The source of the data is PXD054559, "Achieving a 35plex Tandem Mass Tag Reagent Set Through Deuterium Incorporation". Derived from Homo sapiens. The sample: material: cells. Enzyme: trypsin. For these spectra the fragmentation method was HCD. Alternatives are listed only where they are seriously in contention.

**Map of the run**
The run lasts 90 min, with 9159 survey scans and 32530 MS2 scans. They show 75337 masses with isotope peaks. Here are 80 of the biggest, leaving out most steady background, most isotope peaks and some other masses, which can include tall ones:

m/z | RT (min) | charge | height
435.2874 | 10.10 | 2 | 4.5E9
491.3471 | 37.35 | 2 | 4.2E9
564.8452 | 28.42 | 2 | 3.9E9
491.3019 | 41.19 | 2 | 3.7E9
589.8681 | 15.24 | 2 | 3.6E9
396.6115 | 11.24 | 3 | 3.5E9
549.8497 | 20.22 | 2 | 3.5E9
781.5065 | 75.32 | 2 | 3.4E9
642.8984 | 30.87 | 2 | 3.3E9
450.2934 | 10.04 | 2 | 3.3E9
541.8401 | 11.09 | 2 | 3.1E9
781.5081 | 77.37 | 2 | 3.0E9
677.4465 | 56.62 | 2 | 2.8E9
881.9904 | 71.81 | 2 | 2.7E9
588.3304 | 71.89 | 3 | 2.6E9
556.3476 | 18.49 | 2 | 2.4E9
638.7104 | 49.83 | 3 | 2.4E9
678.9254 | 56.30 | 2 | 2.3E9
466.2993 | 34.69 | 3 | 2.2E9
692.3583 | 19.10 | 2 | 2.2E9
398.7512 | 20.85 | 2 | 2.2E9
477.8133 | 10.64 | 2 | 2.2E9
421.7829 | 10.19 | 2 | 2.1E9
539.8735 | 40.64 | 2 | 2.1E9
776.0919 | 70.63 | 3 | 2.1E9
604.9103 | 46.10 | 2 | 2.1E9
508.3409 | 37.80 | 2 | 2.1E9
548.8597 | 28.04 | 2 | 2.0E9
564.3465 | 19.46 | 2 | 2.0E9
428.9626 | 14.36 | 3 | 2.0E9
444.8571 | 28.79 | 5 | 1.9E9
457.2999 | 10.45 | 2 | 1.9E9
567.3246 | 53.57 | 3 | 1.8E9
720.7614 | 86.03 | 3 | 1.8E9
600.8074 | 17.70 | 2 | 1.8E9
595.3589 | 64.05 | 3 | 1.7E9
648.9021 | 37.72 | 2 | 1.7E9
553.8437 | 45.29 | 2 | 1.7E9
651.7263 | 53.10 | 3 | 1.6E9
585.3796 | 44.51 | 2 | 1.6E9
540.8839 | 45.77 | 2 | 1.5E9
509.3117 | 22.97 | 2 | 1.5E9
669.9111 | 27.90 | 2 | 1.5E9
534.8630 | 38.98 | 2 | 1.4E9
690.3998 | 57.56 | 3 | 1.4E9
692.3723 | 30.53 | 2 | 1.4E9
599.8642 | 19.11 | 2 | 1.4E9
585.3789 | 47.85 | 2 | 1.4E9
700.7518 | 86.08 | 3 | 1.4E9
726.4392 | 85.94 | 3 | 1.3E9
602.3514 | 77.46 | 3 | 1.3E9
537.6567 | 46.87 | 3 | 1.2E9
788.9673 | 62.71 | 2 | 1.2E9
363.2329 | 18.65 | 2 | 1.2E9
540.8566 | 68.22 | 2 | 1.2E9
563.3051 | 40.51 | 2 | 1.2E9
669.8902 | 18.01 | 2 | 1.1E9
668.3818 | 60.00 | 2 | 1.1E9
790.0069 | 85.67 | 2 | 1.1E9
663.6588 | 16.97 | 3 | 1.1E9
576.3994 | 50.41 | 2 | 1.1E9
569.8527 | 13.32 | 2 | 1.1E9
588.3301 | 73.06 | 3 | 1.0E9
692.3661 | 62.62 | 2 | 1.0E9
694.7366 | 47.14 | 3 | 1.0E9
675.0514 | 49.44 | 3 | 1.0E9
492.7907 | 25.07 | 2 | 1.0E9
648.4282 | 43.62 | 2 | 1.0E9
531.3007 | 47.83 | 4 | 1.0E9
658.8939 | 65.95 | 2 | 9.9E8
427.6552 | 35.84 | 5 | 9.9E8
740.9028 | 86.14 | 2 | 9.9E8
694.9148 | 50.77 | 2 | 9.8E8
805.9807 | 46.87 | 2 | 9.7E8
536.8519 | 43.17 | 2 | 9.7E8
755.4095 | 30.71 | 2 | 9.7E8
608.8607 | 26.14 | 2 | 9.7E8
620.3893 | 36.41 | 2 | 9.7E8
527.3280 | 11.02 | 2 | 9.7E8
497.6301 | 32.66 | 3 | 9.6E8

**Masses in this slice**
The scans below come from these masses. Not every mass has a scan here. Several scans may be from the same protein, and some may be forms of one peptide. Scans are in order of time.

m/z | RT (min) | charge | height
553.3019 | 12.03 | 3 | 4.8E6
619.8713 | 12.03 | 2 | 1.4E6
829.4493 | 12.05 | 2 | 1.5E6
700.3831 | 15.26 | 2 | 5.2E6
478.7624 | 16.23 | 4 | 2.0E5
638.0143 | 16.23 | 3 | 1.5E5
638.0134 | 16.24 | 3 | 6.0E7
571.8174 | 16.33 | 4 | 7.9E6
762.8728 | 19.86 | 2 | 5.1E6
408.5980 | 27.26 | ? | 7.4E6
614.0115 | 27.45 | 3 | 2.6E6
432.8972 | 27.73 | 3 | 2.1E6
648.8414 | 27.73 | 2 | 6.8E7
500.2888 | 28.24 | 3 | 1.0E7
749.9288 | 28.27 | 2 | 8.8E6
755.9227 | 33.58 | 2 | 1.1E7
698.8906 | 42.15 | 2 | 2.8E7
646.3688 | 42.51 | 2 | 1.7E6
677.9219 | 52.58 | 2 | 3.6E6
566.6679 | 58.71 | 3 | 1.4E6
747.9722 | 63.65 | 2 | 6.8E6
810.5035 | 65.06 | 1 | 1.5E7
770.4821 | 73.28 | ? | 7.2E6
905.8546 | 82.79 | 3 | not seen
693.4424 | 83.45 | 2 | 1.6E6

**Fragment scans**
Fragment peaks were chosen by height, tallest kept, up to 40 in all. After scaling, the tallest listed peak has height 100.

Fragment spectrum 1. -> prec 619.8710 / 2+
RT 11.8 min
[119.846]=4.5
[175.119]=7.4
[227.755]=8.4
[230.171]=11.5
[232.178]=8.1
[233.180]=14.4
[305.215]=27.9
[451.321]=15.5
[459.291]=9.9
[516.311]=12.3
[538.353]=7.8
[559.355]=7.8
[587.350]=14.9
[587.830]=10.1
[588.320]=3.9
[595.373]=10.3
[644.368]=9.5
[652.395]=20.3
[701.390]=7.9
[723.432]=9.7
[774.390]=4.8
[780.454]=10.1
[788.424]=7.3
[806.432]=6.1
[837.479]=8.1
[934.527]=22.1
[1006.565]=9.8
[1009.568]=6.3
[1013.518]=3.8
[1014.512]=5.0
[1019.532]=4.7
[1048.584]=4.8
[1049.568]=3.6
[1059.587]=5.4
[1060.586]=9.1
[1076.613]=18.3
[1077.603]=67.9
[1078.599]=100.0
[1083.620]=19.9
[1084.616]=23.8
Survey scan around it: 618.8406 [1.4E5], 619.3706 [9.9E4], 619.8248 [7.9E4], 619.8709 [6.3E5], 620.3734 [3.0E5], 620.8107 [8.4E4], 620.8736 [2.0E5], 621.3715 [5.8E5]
Annotated peaks: 451.321 is y1 +K[+304.2071]; 538.353 is y2 +S; 595.373 is y3 +G; 652.395 is y4 +G; 723.432 is y5 +A; 780.454 is y6 +G; 837.479 is y7 +G; 459.291 is b2 +[+304.2071]-PG; 516.311 is b3 +G; 587.350 is b4 +A; 644.368 is b5 +G; 701.390 is b6 +G; 788.424 is b7 +S; 559.355 is a4; 305.215 is tag ion
Putative IDs: {"[+304.2071]-PGGAGGSK[+304.2071]": "high, 99%"}

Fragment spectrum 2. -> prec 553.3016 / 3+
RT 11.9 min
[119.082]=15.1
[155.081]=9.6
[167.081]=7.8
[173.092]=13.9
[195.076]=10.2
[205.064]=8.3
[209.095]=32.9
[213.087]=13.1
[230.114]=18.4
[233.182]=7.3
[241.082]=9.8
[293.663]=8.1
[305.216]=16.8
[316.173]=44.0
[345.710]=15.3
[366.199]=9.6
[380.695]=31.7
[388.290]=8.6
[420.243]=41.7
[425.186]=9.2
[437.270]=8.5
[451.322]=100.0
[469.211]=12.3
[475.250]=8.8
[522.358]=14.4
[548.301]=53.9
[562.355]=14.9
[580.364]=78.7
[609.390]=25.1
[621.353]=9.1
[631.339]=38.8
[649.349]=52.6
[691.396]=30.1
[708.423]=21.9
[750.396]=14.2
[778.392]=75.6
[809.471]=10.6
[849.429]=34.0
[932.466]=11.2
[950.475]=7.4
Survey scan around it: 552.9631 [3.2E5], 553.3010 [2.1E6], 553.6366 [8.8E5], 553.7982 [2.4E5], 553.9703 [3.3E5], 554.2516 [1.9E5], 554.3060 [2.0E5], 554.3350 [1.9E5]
Annotated peaks: 451.322 is y1 +K[+304.2071]; 580.364 is y2 +E; 708.423 is y3 +Q; 809.471 is y4 +T; 420.243 is b1 +[+304.2071]-D; 548.301 is b2 +Q; 649.349 is b3 +T; 778.392 is b4 +E; 849.429 is b5 +A; 950.475 is b6 +T; 562.355 is y2-H2O; 691.396 is y3-NH3; 345.710 is y3-H2O++; 631.339 is b3-H2O; 932.466 is b6-H2O; 621.353 is a3; 750.396 is a4; 155.081 is int. AT-H2O; 173.092 is int. AT; 230.114 is int. QT; 305.216 is tag ion
Putative IDs: {"[+304.2071]-DQTEATQEK[+304.2071]": "high, 99%"}

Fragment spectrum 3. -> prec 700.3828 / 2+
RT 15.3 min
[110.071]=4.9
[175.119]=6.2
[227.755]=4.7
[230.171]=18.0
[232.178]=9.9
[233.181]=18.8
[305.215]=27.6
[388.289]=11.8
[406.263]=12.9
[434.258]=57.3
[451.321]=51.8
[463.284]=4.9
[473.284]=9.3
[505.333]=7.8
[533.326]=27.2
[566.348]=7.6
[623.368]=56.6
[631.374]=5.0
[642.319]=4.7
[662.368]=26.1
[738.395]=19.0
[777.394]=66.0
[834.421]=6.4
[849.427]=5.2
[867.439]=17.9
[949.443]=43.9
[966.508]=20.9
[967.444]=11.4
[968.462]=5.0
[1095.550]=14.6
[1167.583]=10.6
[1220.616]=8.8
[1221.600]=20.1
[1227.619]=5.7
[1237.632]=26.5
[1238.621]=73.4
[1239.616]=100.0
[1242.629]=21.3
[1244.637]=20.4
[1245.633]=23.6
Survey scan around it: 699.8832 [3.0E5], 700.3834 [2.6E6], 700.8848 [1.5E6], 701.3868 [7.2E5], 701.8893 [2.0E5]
Annotated peaks: 451.321 is y1 +K[+304.2071]; 566.348 is y2 +D; 623.368 is y3 +G; 738.395 is y4 +D; 867.439 is y5 +E; 966.508 is y6 +V; 434.258 is b1 +[+304.2071]-E; 533.326 is b2 +V; 662.368 is b3 +E; 777.394 is b4 +D; 834.421 is b5 +G; 949.443 is b6 +D; 849.427 is y5-H2O; 406.263 is a1; 505.333 is a2; 305.215 is tag ion
Putative IDs: {"[+304.2071]-EVEDGDK[+304.2071]": "high, 99%"}

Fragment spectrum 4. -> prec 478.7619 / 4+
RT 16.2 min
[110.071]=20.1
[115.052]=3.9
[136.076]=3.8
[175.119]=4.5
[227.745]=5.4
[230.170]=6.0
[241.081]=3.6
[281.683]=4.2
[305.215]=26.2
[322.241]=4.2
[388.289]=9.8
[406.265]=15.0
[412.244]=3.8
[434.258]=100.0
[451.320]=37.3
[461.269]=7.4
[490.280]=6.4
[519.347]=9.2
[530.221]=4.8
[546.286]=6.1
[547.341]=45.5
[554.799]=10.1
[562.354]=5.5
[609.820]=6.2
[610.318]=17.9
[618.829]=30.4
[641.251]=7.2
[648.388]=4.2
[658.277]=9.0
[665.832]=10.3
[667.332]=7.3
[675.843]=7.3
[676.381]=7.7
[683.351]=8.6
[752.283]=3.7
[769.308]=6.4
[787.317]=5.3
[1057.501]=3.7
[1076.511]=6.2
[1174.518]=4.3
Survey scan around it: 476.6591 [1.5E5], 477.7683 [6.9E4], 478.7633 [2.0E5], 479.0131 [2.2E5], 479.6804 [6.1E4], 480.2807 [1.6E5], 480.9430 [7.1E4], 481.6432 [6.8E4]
Annotated peaks: 451.320 is y1 +K[+304.2071]; 490.280 is y5++; 554.799 is y6++ +E; 618.829 is y7++ +Q; 683.351 is y8++ +E; 434.258 is b1 +[+304.2071]-E; 547.341 is b2 +L; 676.381 is b3 +E; 609.820 is b7++; 667.332 is b8++ +D; 562.354 is y2-NH3; 281.683 is y2-NH3++; 546.286 is y6-NH3++; 610.318 is y7-NH3++; 406.265 is a1; 519.347 is a2; 648.388 is a3; 530.221 is int. ERED; 305.215 is tag ion
Putative IDs: {"[+304.2071]-ELEQEREDQK[+304.2071]": "high, 99%"}

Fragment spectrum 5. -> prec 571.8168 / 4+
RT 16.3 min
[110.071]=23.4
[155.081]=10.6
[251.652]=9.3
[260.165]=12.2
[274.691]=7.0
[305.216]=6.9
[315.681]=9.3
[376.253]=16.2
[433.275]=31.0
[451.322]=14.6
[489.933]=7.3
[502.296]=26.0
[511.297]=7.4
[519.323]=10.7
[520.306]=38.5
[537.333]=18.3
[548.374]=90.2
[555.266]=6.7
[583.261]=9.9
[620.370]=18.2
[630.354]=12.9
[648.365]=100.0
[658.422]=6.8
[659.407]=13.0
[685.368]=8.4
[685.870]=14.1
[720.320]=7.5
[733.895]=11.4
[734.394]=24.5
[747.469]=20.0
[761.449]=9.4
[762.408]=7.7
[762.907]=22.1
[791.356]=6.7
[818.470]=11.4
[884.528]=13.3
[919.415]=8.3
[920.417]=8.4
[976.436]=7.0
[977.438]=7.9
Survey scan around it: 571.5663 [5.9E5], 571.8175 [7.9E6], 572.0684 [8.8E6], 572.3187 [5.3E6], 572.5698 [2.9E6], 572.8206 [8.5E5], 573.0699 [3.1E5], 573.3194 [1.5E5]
Annotated peaks: 451.322 is y1 +K[+304.2071]; 548.374 is y2 +P; 274.691 is y2++; 747.469 is y4 +AQ; 884.528 is y5 +H; 511.297 is y6++ +H; 685.368 is y9++ +GYQ; 733.895 is y10++ +P; 762.408 is y11++ +G; 376.253 is b1 +[+304.2071]-A; 433.275 is b2 +G; 520.306 is b3 +S; 648.365 is b4 +Q; 761.449 is b5 +L; 818.470 is b6 +G; 658.422 is y3-H2O; 659.407 is y3-NH3; 502.296 is b3-H2O; 630.354 is b4-H2O; 620.370 is a4; 155.081 is int. GP; 583.261 is int. PGYQH; 720.320 is int. PGYQHH; 110.071 is immonium H; 305.216 is tag ion
Putative IDs: {"[+304.2071]-AGSQLGPGYQHHAQPK[+304.2071]": "high, 99%"}

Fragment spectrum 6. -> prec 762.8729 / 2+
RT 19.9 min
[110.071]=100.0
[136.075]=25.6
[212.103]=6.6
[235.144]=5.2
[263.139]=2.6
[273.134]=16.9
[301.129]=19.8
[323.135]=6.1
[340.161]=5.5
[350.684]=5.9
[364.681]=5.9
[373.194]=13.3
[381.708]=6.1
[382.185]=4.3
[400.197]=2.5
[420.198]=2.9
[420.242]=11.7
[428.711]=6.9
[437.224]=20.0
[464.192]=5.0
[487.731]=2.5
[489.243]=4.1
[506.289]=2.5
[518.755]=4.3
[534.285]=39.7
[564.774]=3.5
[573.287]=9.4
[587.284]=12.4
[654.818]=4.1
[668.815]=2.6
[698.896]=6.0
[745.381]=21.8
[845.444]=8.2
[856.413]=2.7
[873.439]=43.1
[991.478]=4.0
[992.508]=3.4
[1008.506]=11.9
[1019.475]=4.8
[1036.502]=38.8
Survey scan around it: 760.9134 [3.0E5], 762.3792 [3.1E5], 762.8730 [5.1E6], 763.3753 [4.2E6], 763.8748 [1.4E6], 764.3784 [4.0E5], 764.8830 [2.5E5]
Annotated peaks: 489.243 is y4; 420.242 is b1 +[+304.2071]-D; 534.285 is b2 +N; 745.381 is b4 +PN; 873.439 is b5 +Q; 1036.502 is b6 +Y; 587.284 is b7++ +H; 668.815 is b8++ +Y; 856.413 is b5-NH3; 1019.475 is b6-NH3; 506.289 is a2; 845.444 is a5; 1008.506 is a6; 212.103 is int. NP; 235.144 is int. YV-CO; 263.139 is int. YV; 273.134 is int. YH-CO; 301.129 is int. YH; 340.161 is int. PNQ; 400.197 is int. HYV; 464.192 is int. YHY; 110.071 is immonium H; 136.075 is immonium Y
Putative IDs: {"[+304.2071]-DNPNQYHYVA": "high, 99%"}

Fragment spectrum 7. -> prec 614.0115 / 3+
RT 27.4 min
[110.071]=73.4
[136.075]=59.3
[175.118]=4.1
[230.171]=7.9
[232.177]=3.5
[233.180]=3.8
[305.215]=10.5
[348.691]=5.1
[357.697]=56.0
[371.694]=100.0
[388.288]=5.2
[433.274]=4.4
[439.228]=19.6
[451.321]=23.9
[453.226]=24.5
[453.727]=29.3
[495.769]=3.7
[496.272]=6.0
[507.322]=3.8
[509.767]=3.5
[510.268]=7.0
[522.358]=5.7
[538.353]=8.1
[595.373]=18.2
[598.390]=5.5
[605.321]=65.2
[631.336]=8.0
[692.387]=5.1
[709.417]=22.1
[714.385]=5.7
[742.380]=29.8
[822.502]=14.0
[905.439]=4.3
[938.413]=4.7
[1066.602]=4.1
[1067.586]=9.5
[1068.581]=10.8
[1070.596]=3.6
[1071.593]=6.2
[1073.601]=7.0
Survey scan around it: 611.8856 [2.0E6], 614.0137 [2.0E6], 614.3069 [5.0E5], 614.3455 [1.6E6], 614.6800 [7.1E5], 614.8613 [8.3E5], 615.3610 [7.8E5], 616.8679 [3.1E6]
Annotated peaks: 451.321 is y1 +K[+304.2071]; 538.353 is y2 +S; 595.373 is y3 +G; 709.417 is y4 +N; 822.502 is y5 +L; 433.274 is b1 +[+304.2071]-Q; 605.321 is b3 +GD; 742.380 is b4 +H; 371.694 is b4++; 905.439 is b5 +Y; 453.226 is b5++; 509.767 is b6++ +I; 692.387 is y4-NH3; 714.385 is a4; 110.071 is immonium H; 136.075 is immonium Y; 305.215 is tag ion
Putative IDs: {"[+304.2071]-QGDHYILNGSK[+304.2071]": "high, 99%"}

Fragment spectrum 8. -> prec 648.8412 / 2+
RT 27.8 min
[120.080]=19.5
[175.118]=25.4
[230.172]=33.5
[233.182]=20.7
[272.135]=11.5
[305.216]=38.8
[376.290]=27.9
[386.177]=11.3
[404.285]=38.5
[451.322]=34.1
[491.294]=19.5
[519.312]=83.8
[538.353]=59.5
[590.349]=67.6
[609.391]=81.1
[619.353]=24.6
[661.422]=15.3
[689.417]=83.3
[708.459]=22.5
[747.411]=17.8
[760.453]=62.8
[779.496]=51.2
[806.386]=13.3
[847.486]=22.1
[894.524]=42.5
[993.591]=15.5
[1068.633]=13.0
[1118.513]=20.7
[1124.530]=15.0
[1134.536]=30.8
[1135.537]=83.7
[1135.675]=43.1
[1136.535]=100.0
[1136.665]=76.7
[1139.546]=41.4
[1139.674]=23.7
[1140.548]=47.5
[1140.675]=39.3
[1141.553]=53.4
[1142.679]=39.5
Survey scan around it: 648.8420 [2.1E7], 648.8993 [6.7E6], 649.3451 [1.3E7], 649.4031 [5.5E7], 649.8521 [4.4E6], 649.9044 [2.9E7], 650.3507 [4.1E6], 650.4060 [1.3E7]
Annotated peaks: 175.118 is y1 +R; 806.386 is y6; 491.294 is b1 +[+304.2071]-W; 619.353 is b2 +Q; 747.411 is b3 +Q; 272.135 is y2-NH3; 386.177 is y3-NH3; 120.080 is immonium F; 305.216 is tag ion
Putative IDs: {"[+304.2071]-WQQFNNR": "fairly high, 90%"}

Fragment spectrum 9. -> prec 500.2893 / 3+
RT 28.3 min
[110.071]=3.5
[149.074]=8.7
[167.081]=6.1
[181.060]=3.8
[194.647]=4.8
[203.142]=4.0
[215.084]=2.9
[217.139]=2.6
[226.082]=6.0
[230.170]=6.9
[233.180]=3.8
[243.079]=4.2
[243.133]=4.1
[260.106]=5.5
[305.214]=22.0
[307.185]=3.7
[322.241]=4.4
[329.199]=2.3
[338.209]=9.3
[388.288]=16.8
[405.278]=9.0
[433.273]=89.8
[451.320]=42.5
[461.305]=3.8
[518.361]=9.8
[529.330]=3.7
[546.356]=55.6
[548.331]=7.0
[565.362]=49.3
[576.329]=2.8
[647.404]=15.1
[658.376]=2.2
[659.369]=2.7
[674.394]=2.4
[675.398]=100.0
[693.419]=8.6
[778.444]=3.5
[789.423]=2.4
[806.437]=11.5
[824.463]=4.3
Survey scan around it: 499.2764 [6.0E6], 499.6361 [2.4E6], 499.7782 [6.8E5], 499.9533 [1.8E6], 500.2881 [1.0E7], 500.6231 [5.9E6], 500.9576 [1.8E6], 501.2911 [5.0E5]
Annotated peaks: 451.320 is y1 +K[+304.2071]; 565.362 is y2 +N; 693.419 is y3 +Q; 824.463 is y4 +M; 433.273 is b1 +[+304.2071]-Q; 546.356 is b2 +L; 675.398 is b3 +E; 806.437 is b4 +M; 548.331 is y2-NH3; 529.330 is b2-NH3; 658.376 is b3-NH3; 405.278 is a1; 518.361 is a2; 647.404 is a3; 778.444 is a4; 243.133 is int. LE; 260.106 is int. MQ; 305.214 is tag ion
Putative IDs: {"[+304.2071]-QLEMQNK[+304.2071]": "high, 99%"}

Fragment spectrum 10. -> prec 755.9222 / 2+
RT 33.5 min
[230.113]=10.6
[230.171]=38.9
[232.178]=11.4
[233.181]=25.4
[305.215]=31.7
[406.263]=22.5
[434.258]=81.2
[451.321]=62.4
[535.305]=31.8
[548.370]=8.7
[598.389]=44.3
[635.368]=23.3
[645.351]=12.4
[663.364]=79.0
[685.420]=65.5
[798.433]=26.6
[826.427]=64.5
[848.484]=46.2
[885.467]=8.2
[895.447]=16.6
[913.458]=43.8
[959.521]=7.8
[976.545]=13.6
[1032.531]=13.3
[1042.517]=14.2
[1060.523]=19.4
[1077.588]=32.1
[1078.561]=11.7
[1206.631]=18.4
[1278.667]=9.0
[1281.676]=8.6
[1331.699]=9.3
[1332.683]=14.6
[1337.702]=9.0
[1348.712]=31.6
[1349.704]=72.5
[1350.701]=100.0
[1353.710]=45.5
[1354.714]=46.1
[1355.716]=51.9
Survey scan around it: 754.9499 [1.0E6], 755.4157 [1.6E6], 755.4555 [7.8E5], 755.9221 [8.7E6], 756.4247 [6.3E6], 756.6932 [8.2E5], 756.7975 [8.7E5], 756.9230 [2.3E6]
Annotated peaks: 451.321 is y1 +K[+304.2071]; 598.389 is y2 +F; 685.420 is y3 +S; 848.484 is y4 +Y; 976.545 is y5 +Q; 1077.588 is y6 +T; 434.258 is b1 +[+304.2071]-E; 535.305 is b2 +T; 663.364 is b3 +Q; 826.427 is b4 +Y; 913.458 is b5 +S; 1060.523 is b6 +F; 959.521 is y5-NH3; 645.351 is b3-H2O; 895.447 is b5-H2O; 1042.517 is b6-H2O; 406.263 is a1; 635.368 is a3; 798.433 is a4; 885.467 is a5; 1032.531 is a6; 230.113 is int. TQ; 305.215 is tag ion
Putative IDs: {"[+304.2071]-ETQYSFK[+304.2071]": "high, 99%"}

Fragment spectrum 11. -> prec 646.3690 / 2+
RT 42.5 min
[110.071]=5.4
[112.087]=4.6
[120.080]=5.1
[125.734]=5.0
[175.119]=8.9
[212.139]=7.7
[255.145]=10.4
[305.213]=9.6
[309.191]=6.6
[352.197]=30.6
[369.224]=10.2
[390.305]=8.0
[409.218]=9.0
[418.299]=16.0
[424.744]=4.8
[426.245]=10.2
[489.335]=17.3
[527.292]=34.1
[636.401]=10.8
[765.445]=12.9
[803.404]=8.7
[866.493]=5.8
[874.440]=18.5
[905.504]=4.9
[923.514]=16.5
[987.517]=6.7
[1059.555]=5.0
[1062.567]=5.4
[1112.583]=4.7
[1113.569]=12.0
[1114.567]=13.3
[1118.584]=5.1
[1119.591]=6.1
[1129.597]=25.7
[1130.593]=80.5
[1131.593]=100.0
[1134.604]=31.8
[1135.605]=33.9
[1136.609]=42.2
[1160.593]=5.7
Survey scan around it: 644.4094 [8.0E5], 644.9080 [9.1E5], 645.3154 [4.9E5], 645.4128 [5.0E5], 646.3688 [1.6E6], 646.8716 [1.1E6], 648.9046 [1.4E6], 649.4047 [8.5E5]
Annotated peaks: 175.119 is y1 +R; 369.224 is y3 +PP; 426.245 is y4 +G; 527.292 is y5 +T; 803.404 is y7 +FE; 874.440 is y8 +A; 418.299 is b1 +[+304.2071]-L; 489.335 is b2 +A; 636.401 is b3 +F; 765.445 is b4 +E; 866.493 is b5 +T; 923.514 is b6 +G; 255.145 is y2-NH3; 352.197 is y3-NH3; 409.218 is y4-NH3; 905.504 is b6-H2O; 390.305 is a1; 112.087 is immonium R-NH3; 120.080 is immonium F; 305.213 is tag ion
Putative IDs: {"[+304.2071]-LAFETGPPR": "high, 99%"}

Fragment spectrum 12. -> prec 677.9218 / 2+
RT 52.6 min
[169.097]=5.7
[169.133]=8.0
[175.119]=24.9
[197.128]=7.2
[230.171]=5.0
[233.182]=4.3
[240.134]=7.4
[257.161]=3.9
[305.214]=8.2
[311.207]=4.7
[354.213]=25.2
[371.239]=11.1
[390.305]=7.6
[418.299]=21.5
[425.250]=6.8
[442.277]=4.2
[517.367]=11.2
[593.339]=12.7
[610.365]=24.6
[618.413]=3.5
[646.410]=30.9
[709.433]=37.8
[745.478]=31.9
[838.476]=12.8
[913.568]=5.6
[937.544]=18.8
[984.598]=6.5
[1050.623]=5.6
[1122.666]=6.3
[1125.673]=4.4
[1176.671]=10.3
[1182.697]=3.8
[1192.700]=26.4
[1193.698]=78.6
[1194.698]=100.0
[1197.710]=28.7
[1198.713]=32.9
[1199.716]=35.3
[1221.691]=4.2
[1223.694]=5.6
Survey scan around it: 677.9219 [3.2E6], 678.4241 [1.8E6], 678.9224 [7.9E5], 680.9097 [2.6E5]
Annotated peaks: 175.119 is y1 +R; 371.239 is y3 +PV; 442.277 is y4 +A; 257.161 is y5++ +A; 610.365 is y6 +P; 709.433 is y7 +V; 838.476 is y8 +E; 937.544 is y9 +V; 418.299 is b1 +[+304.2071]-L; 517.367 is b2 +V; 646.410 is b3 +E; 745.478 is b4 +V; 913.568 is b6 +PA; 984.598 is b7 +A; 354.213 is y3-NH3; 425.250 is y4-NH3; 593.339 is y6-NH3; 390.305 is a1; 618.413 is a3; 169.097 is int. PA; 169.133 is int. VP-CO; 197.128 is int. VP; 240.134 is int. PAA; 305.214 is tag ion
Putative IDs: {"[+304.2071]-LVEVPAAPVR": "high, 99%"}

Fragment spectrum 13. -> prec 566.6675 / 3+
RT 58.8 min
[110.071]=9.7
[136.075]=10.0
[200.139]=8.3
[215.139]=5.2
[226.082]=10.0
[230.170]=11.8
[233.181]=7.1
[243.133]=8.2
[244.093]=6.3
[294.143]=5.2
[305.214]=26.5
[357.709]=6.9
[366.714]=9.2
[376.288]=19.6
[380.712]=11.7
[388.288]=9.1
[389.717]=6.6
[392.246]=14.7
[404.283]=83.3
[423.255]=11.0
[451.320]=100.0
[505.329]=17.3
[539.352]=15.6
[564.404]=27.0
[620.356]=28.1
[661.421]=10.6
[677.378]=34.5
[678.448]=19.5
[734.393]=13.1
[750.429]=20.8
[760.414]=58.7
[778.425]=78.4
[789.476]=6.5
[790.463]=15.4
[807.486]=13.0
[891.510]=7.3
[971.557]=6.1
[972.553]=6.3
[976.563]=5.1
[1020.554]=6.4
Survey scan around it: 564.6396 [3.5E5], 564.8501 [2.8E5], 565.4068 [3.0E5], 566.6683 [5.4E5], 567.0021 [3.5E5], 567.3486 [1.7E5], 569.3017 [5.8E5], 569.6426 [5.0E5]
Annotated peaks: 451.320 is y1 +K[+304.2071]; 564.404 is y2 +L; 678.448 is y3 +N; 807.486 is y4 +E; 392.246 is b1 +[+304.2071]-S; 505.329 is b2 +L; 620.356 is b3 +N[+0.9840]; 677.378 is b4 +G; 778.425 is b5 +T; 891.510 is b6 +I; 1020.554 is b7 +E; 661.421 is y3-NH3; 789.476 is y4-H2O; 790.463 is y4-NH3; 760.414 is b5-H2O; 750.429 is a5; 215.139 is int. TI; 226.082 is int. EN-H2O; 243.133 is int. IE; 244.093 is int. EN; 305.214 is tag ion
Putative IDs: {"[+304.2071]-SLN[+0.9840]GTIENLK[+304.2071]": "high, 99%"}

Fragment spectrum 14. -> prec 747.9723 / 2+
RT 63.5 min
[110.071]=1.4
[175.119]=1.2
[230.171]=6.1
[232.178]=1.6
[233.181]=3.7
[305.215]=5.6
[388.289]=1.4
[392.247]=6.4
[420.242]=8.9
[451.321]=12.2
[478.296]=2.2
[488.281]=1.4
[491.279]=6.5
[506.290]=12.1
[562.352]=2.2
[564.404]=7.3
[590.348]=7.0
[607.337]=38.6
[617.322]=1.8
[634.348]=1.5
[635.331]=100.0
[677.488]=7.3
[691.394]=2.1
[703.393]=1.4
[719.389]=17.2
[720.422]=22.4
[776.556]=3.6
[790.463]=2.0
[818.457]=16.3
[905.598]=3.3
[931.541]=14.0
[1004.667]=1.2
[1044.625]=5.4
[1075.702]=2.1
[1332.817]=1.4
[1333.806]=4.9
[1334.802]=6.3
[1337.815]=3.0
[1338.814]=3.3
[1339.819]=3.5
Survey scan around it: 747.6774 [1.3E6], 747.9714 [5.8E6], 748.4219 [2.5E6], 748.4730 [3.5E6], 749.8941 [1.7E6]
Annotated peaks: 451.321 is y1 +K[+304.2071]; 564.404 is y2 +I; 677.488 is y3 +L; 776.556 is y4 +V; 905.598 is y5 +E; 1004.667 is y6 +V; 1075.702 is y7 +A; 420.242 is b1 +[+304.2071]-D; 491.279 is b2 +A; 590.348 is b3 +V; 719.389 is b4 +E; 818.457 is b5 +V; 931.541 is b6 +L; 1044.625 is b7 +I; 392.247 is a1; 562.352 is a3; 691.394 is a4; 790.463 is a5; 305.215 is tag ion
Putative IDs: {"[+304.2071]-DAVEVLIK[+304.2071]": "high, 99%"}

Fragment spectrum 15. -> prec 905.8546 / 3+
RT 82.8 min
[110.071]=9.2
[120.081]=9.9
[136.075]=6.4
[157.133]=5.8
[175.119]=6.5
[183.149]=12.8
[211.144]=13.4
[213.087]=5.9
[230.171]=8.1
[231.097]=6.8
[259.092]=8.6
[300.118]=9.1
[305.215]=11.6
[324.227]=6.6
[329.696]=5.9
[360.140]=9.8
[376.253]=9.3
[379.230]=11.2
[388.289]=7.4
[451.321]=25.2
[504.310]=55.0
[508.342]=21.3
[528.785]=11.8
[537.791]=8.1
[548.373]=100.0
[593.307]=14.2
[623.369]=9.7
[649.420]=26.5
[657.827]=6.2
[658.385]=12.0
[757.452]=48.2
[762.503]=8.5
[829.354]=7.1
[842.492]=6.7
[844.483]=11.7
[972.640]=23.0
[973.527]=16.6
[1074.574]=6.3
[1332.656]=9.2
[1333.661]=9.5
Annotated peaks: 451.321 is y1 +K[+304.2071]; 548.373 is y2 +P; 649.420 is y3 +T; 762.503 is y4 +L; 972.640 is y6 +PL; 376.253 is b1 +[+304.2071]-A; 504.310 is b2 +Q; 658.385 is b4 +PG; 757.452 is b5 +V; 844.483 is b6 +S; 973.527 is b7 +E; 1074.574 is b8 +T; 1332.656 is b10 +EE; 183.149 is int. PL-CO; 211.144 is int. PL; 213.087 is int. ET-H2O; 231.097 is int. ET; 259.092 is int. EE; 324.227 is int. PLL; 360.140 is int. ETE; 305.215 is tag ion; 1333.661 is b10 M+1
Putative IDs: {"[+304.2071]-AQPGVSETEEVALQPLLTPK[+304.2071]": "high, 99%"}

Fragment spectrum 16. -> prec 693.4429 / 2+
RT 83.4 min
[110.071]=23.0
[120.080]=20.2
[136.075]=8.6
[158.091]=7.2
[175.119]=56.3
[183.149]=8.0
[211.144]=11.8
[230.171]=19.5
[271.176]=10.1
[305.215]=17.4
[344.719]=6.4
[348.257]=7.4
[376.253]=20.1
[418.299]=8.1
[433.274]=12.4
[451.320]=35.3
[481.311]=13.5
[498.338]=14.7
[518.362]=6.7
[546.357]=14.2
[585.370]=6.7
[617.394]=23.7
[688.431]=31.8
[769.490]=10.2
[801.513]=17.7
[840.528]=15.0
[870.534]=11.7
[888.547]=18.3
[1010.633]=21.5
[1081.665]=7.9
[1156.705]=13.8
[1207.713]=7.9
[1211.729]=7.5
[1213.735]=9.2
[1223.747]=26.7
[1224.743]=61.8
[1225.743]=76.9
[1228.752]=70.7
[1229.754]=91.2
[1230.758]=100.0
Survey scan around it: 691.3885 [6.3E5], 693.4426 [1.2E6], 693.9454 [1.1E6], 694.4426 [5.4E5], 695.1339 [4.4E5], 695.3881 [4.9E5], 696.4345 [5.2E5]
Annotated peaks: 175.119 is y1 +R; 498.338 is y4 +PLL; 585.370 is y5 +S; 769.490 is y7 +AL; 840.528 is y8 +A; 1010.633 is y10 +GL; 376.253 is b1 +[+304.2071]-A; 433.274 is b2 +G; 546.357 is b3 +L; 617.394 is b4 +A; 688.431 is b5 +A; 801.513 is b6 +L; 888.547 is b7 +S; 158.091 is y1-NH3; 271.176 is y2-NH3; 481.311 is y4-NH3; 870.534 is b7-H2O; 348.257 is a1; 518.362 is a3; 305.215 is tag ion
Putative IDs: {"[+304.2071]-AGLAALSPLLR": "high, 99%"}

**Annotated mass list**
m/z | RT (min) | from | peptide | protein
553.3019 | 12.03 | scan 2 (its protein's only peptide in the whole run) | [+304.2071]-DQTEATQEK[+304.2071] | OSBPL8 (rests on one peptide)
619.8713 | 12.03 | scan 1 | [+304.2071]-PGGAGGSK[+304.2071] | CUL4A
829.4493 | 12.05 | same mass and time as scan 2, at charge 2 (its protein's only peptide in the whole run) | [+304.2071]-DQTEATQEK[+304.2071] | OSBPL8 (rests on one peptide)
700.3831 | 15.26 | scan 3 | [+304.2071]-EVEDGDK[+304.2071] | CUL4A
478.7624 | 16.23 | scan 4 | [+304.2071]-ELEQEREDQK[+304.2071] | SMNDC1
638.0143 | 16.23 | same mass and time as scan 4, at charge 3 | [+304.2071]-ELEQEREDQK[+304.2071] | SMNDC1
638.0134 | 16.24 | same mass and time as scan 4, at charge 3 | [+304.2071]-ELEQEREDQK[+304.2071] | SMNDC1
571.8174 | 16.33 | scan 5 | [+304.2071]-AGSQLGPGYQHHAQPK[+304.2071] | KIF23
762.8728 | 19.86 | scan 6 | [+304.2071]-DNPNQYHYVA | CUL4A
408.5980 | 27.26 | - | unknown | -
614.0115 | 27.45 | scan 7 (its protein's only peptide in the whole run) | [+304.2071]-QGDHYILNGSK[+304.2071] | ACAD8 (rests on one peptide)
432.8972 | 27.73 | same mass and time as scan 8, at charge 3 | [+304.2071]-WQQFNNR | SMNDC1
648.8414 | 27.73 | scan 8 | [+304.2071]-WQQFNNR | SMNDC1
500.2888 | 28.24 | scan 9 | [+304.2071]-QLEMQNK[+304.2071] | KIF23
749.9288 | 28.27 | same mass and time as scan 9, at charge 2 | [+304.2071]-QLEMQNK[+304.2071] | KIF23
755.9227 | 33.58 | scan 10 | [+304.2071]-ETQYSFK[+304.2071] | KIF23
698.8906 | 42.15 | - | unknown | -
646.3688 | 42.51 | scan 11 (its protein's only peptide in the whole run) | [+304.2071]-LAFETGPPR | NOTCH1 (rests on one peptide)
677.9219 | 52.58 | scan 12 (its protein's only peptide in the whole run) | [+304.2071]-LVEVPAAPVR | RIOX1 (rests on one peptide)
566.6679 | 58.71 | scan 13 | [+304.2071]-SLN[+0.9840]GTIENLK[+304.2071] | UACA
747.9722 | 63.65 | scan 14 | [+304.2071]-DAVEVLIK[+304.2071] | UACA
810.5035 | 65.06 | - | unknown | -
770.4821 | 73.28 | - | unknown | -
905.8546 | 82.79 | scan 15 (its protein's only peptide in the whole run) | [+304.2071]-AQPGVSETEEVALQPLLTPK[+304.2071] | ZDHHC5 (rests on one peptide)
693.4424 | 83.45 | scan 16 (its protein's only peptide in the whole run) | [+304.2071]-AGLAALSPLLR | ALDH9A1 (rests on one peptide)

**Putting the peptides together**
- Scans 1, 3 and 6: 3 peptides of Cullin-4A (CUL4A, Q13619). These scans cover residues 34-41, 647-653 and 750-759 of its 759 residues.
- Scans 4 and 8: 2 peptides of Survival of motor neuron-related-splicing factor 30 (SMNDC1, O75940). These scans cover residues 166-175 and 178-184 of its 238 residues.
- Scans 5, 9 and 10: 3 peptides of Kinesin-like protein KIF23 (KIF23, Q02241). These scans cover residues 70-76, 637-643 and 941-956 of its 960 residues.
- Scans 13 and 14: 2 peptides of Uveal autoantigen with coiled-coil domains and ankyrin repeats (UACA, Q9BZF9). These scans cover residues 214-221 and 1123-1132 of its 1416 residues.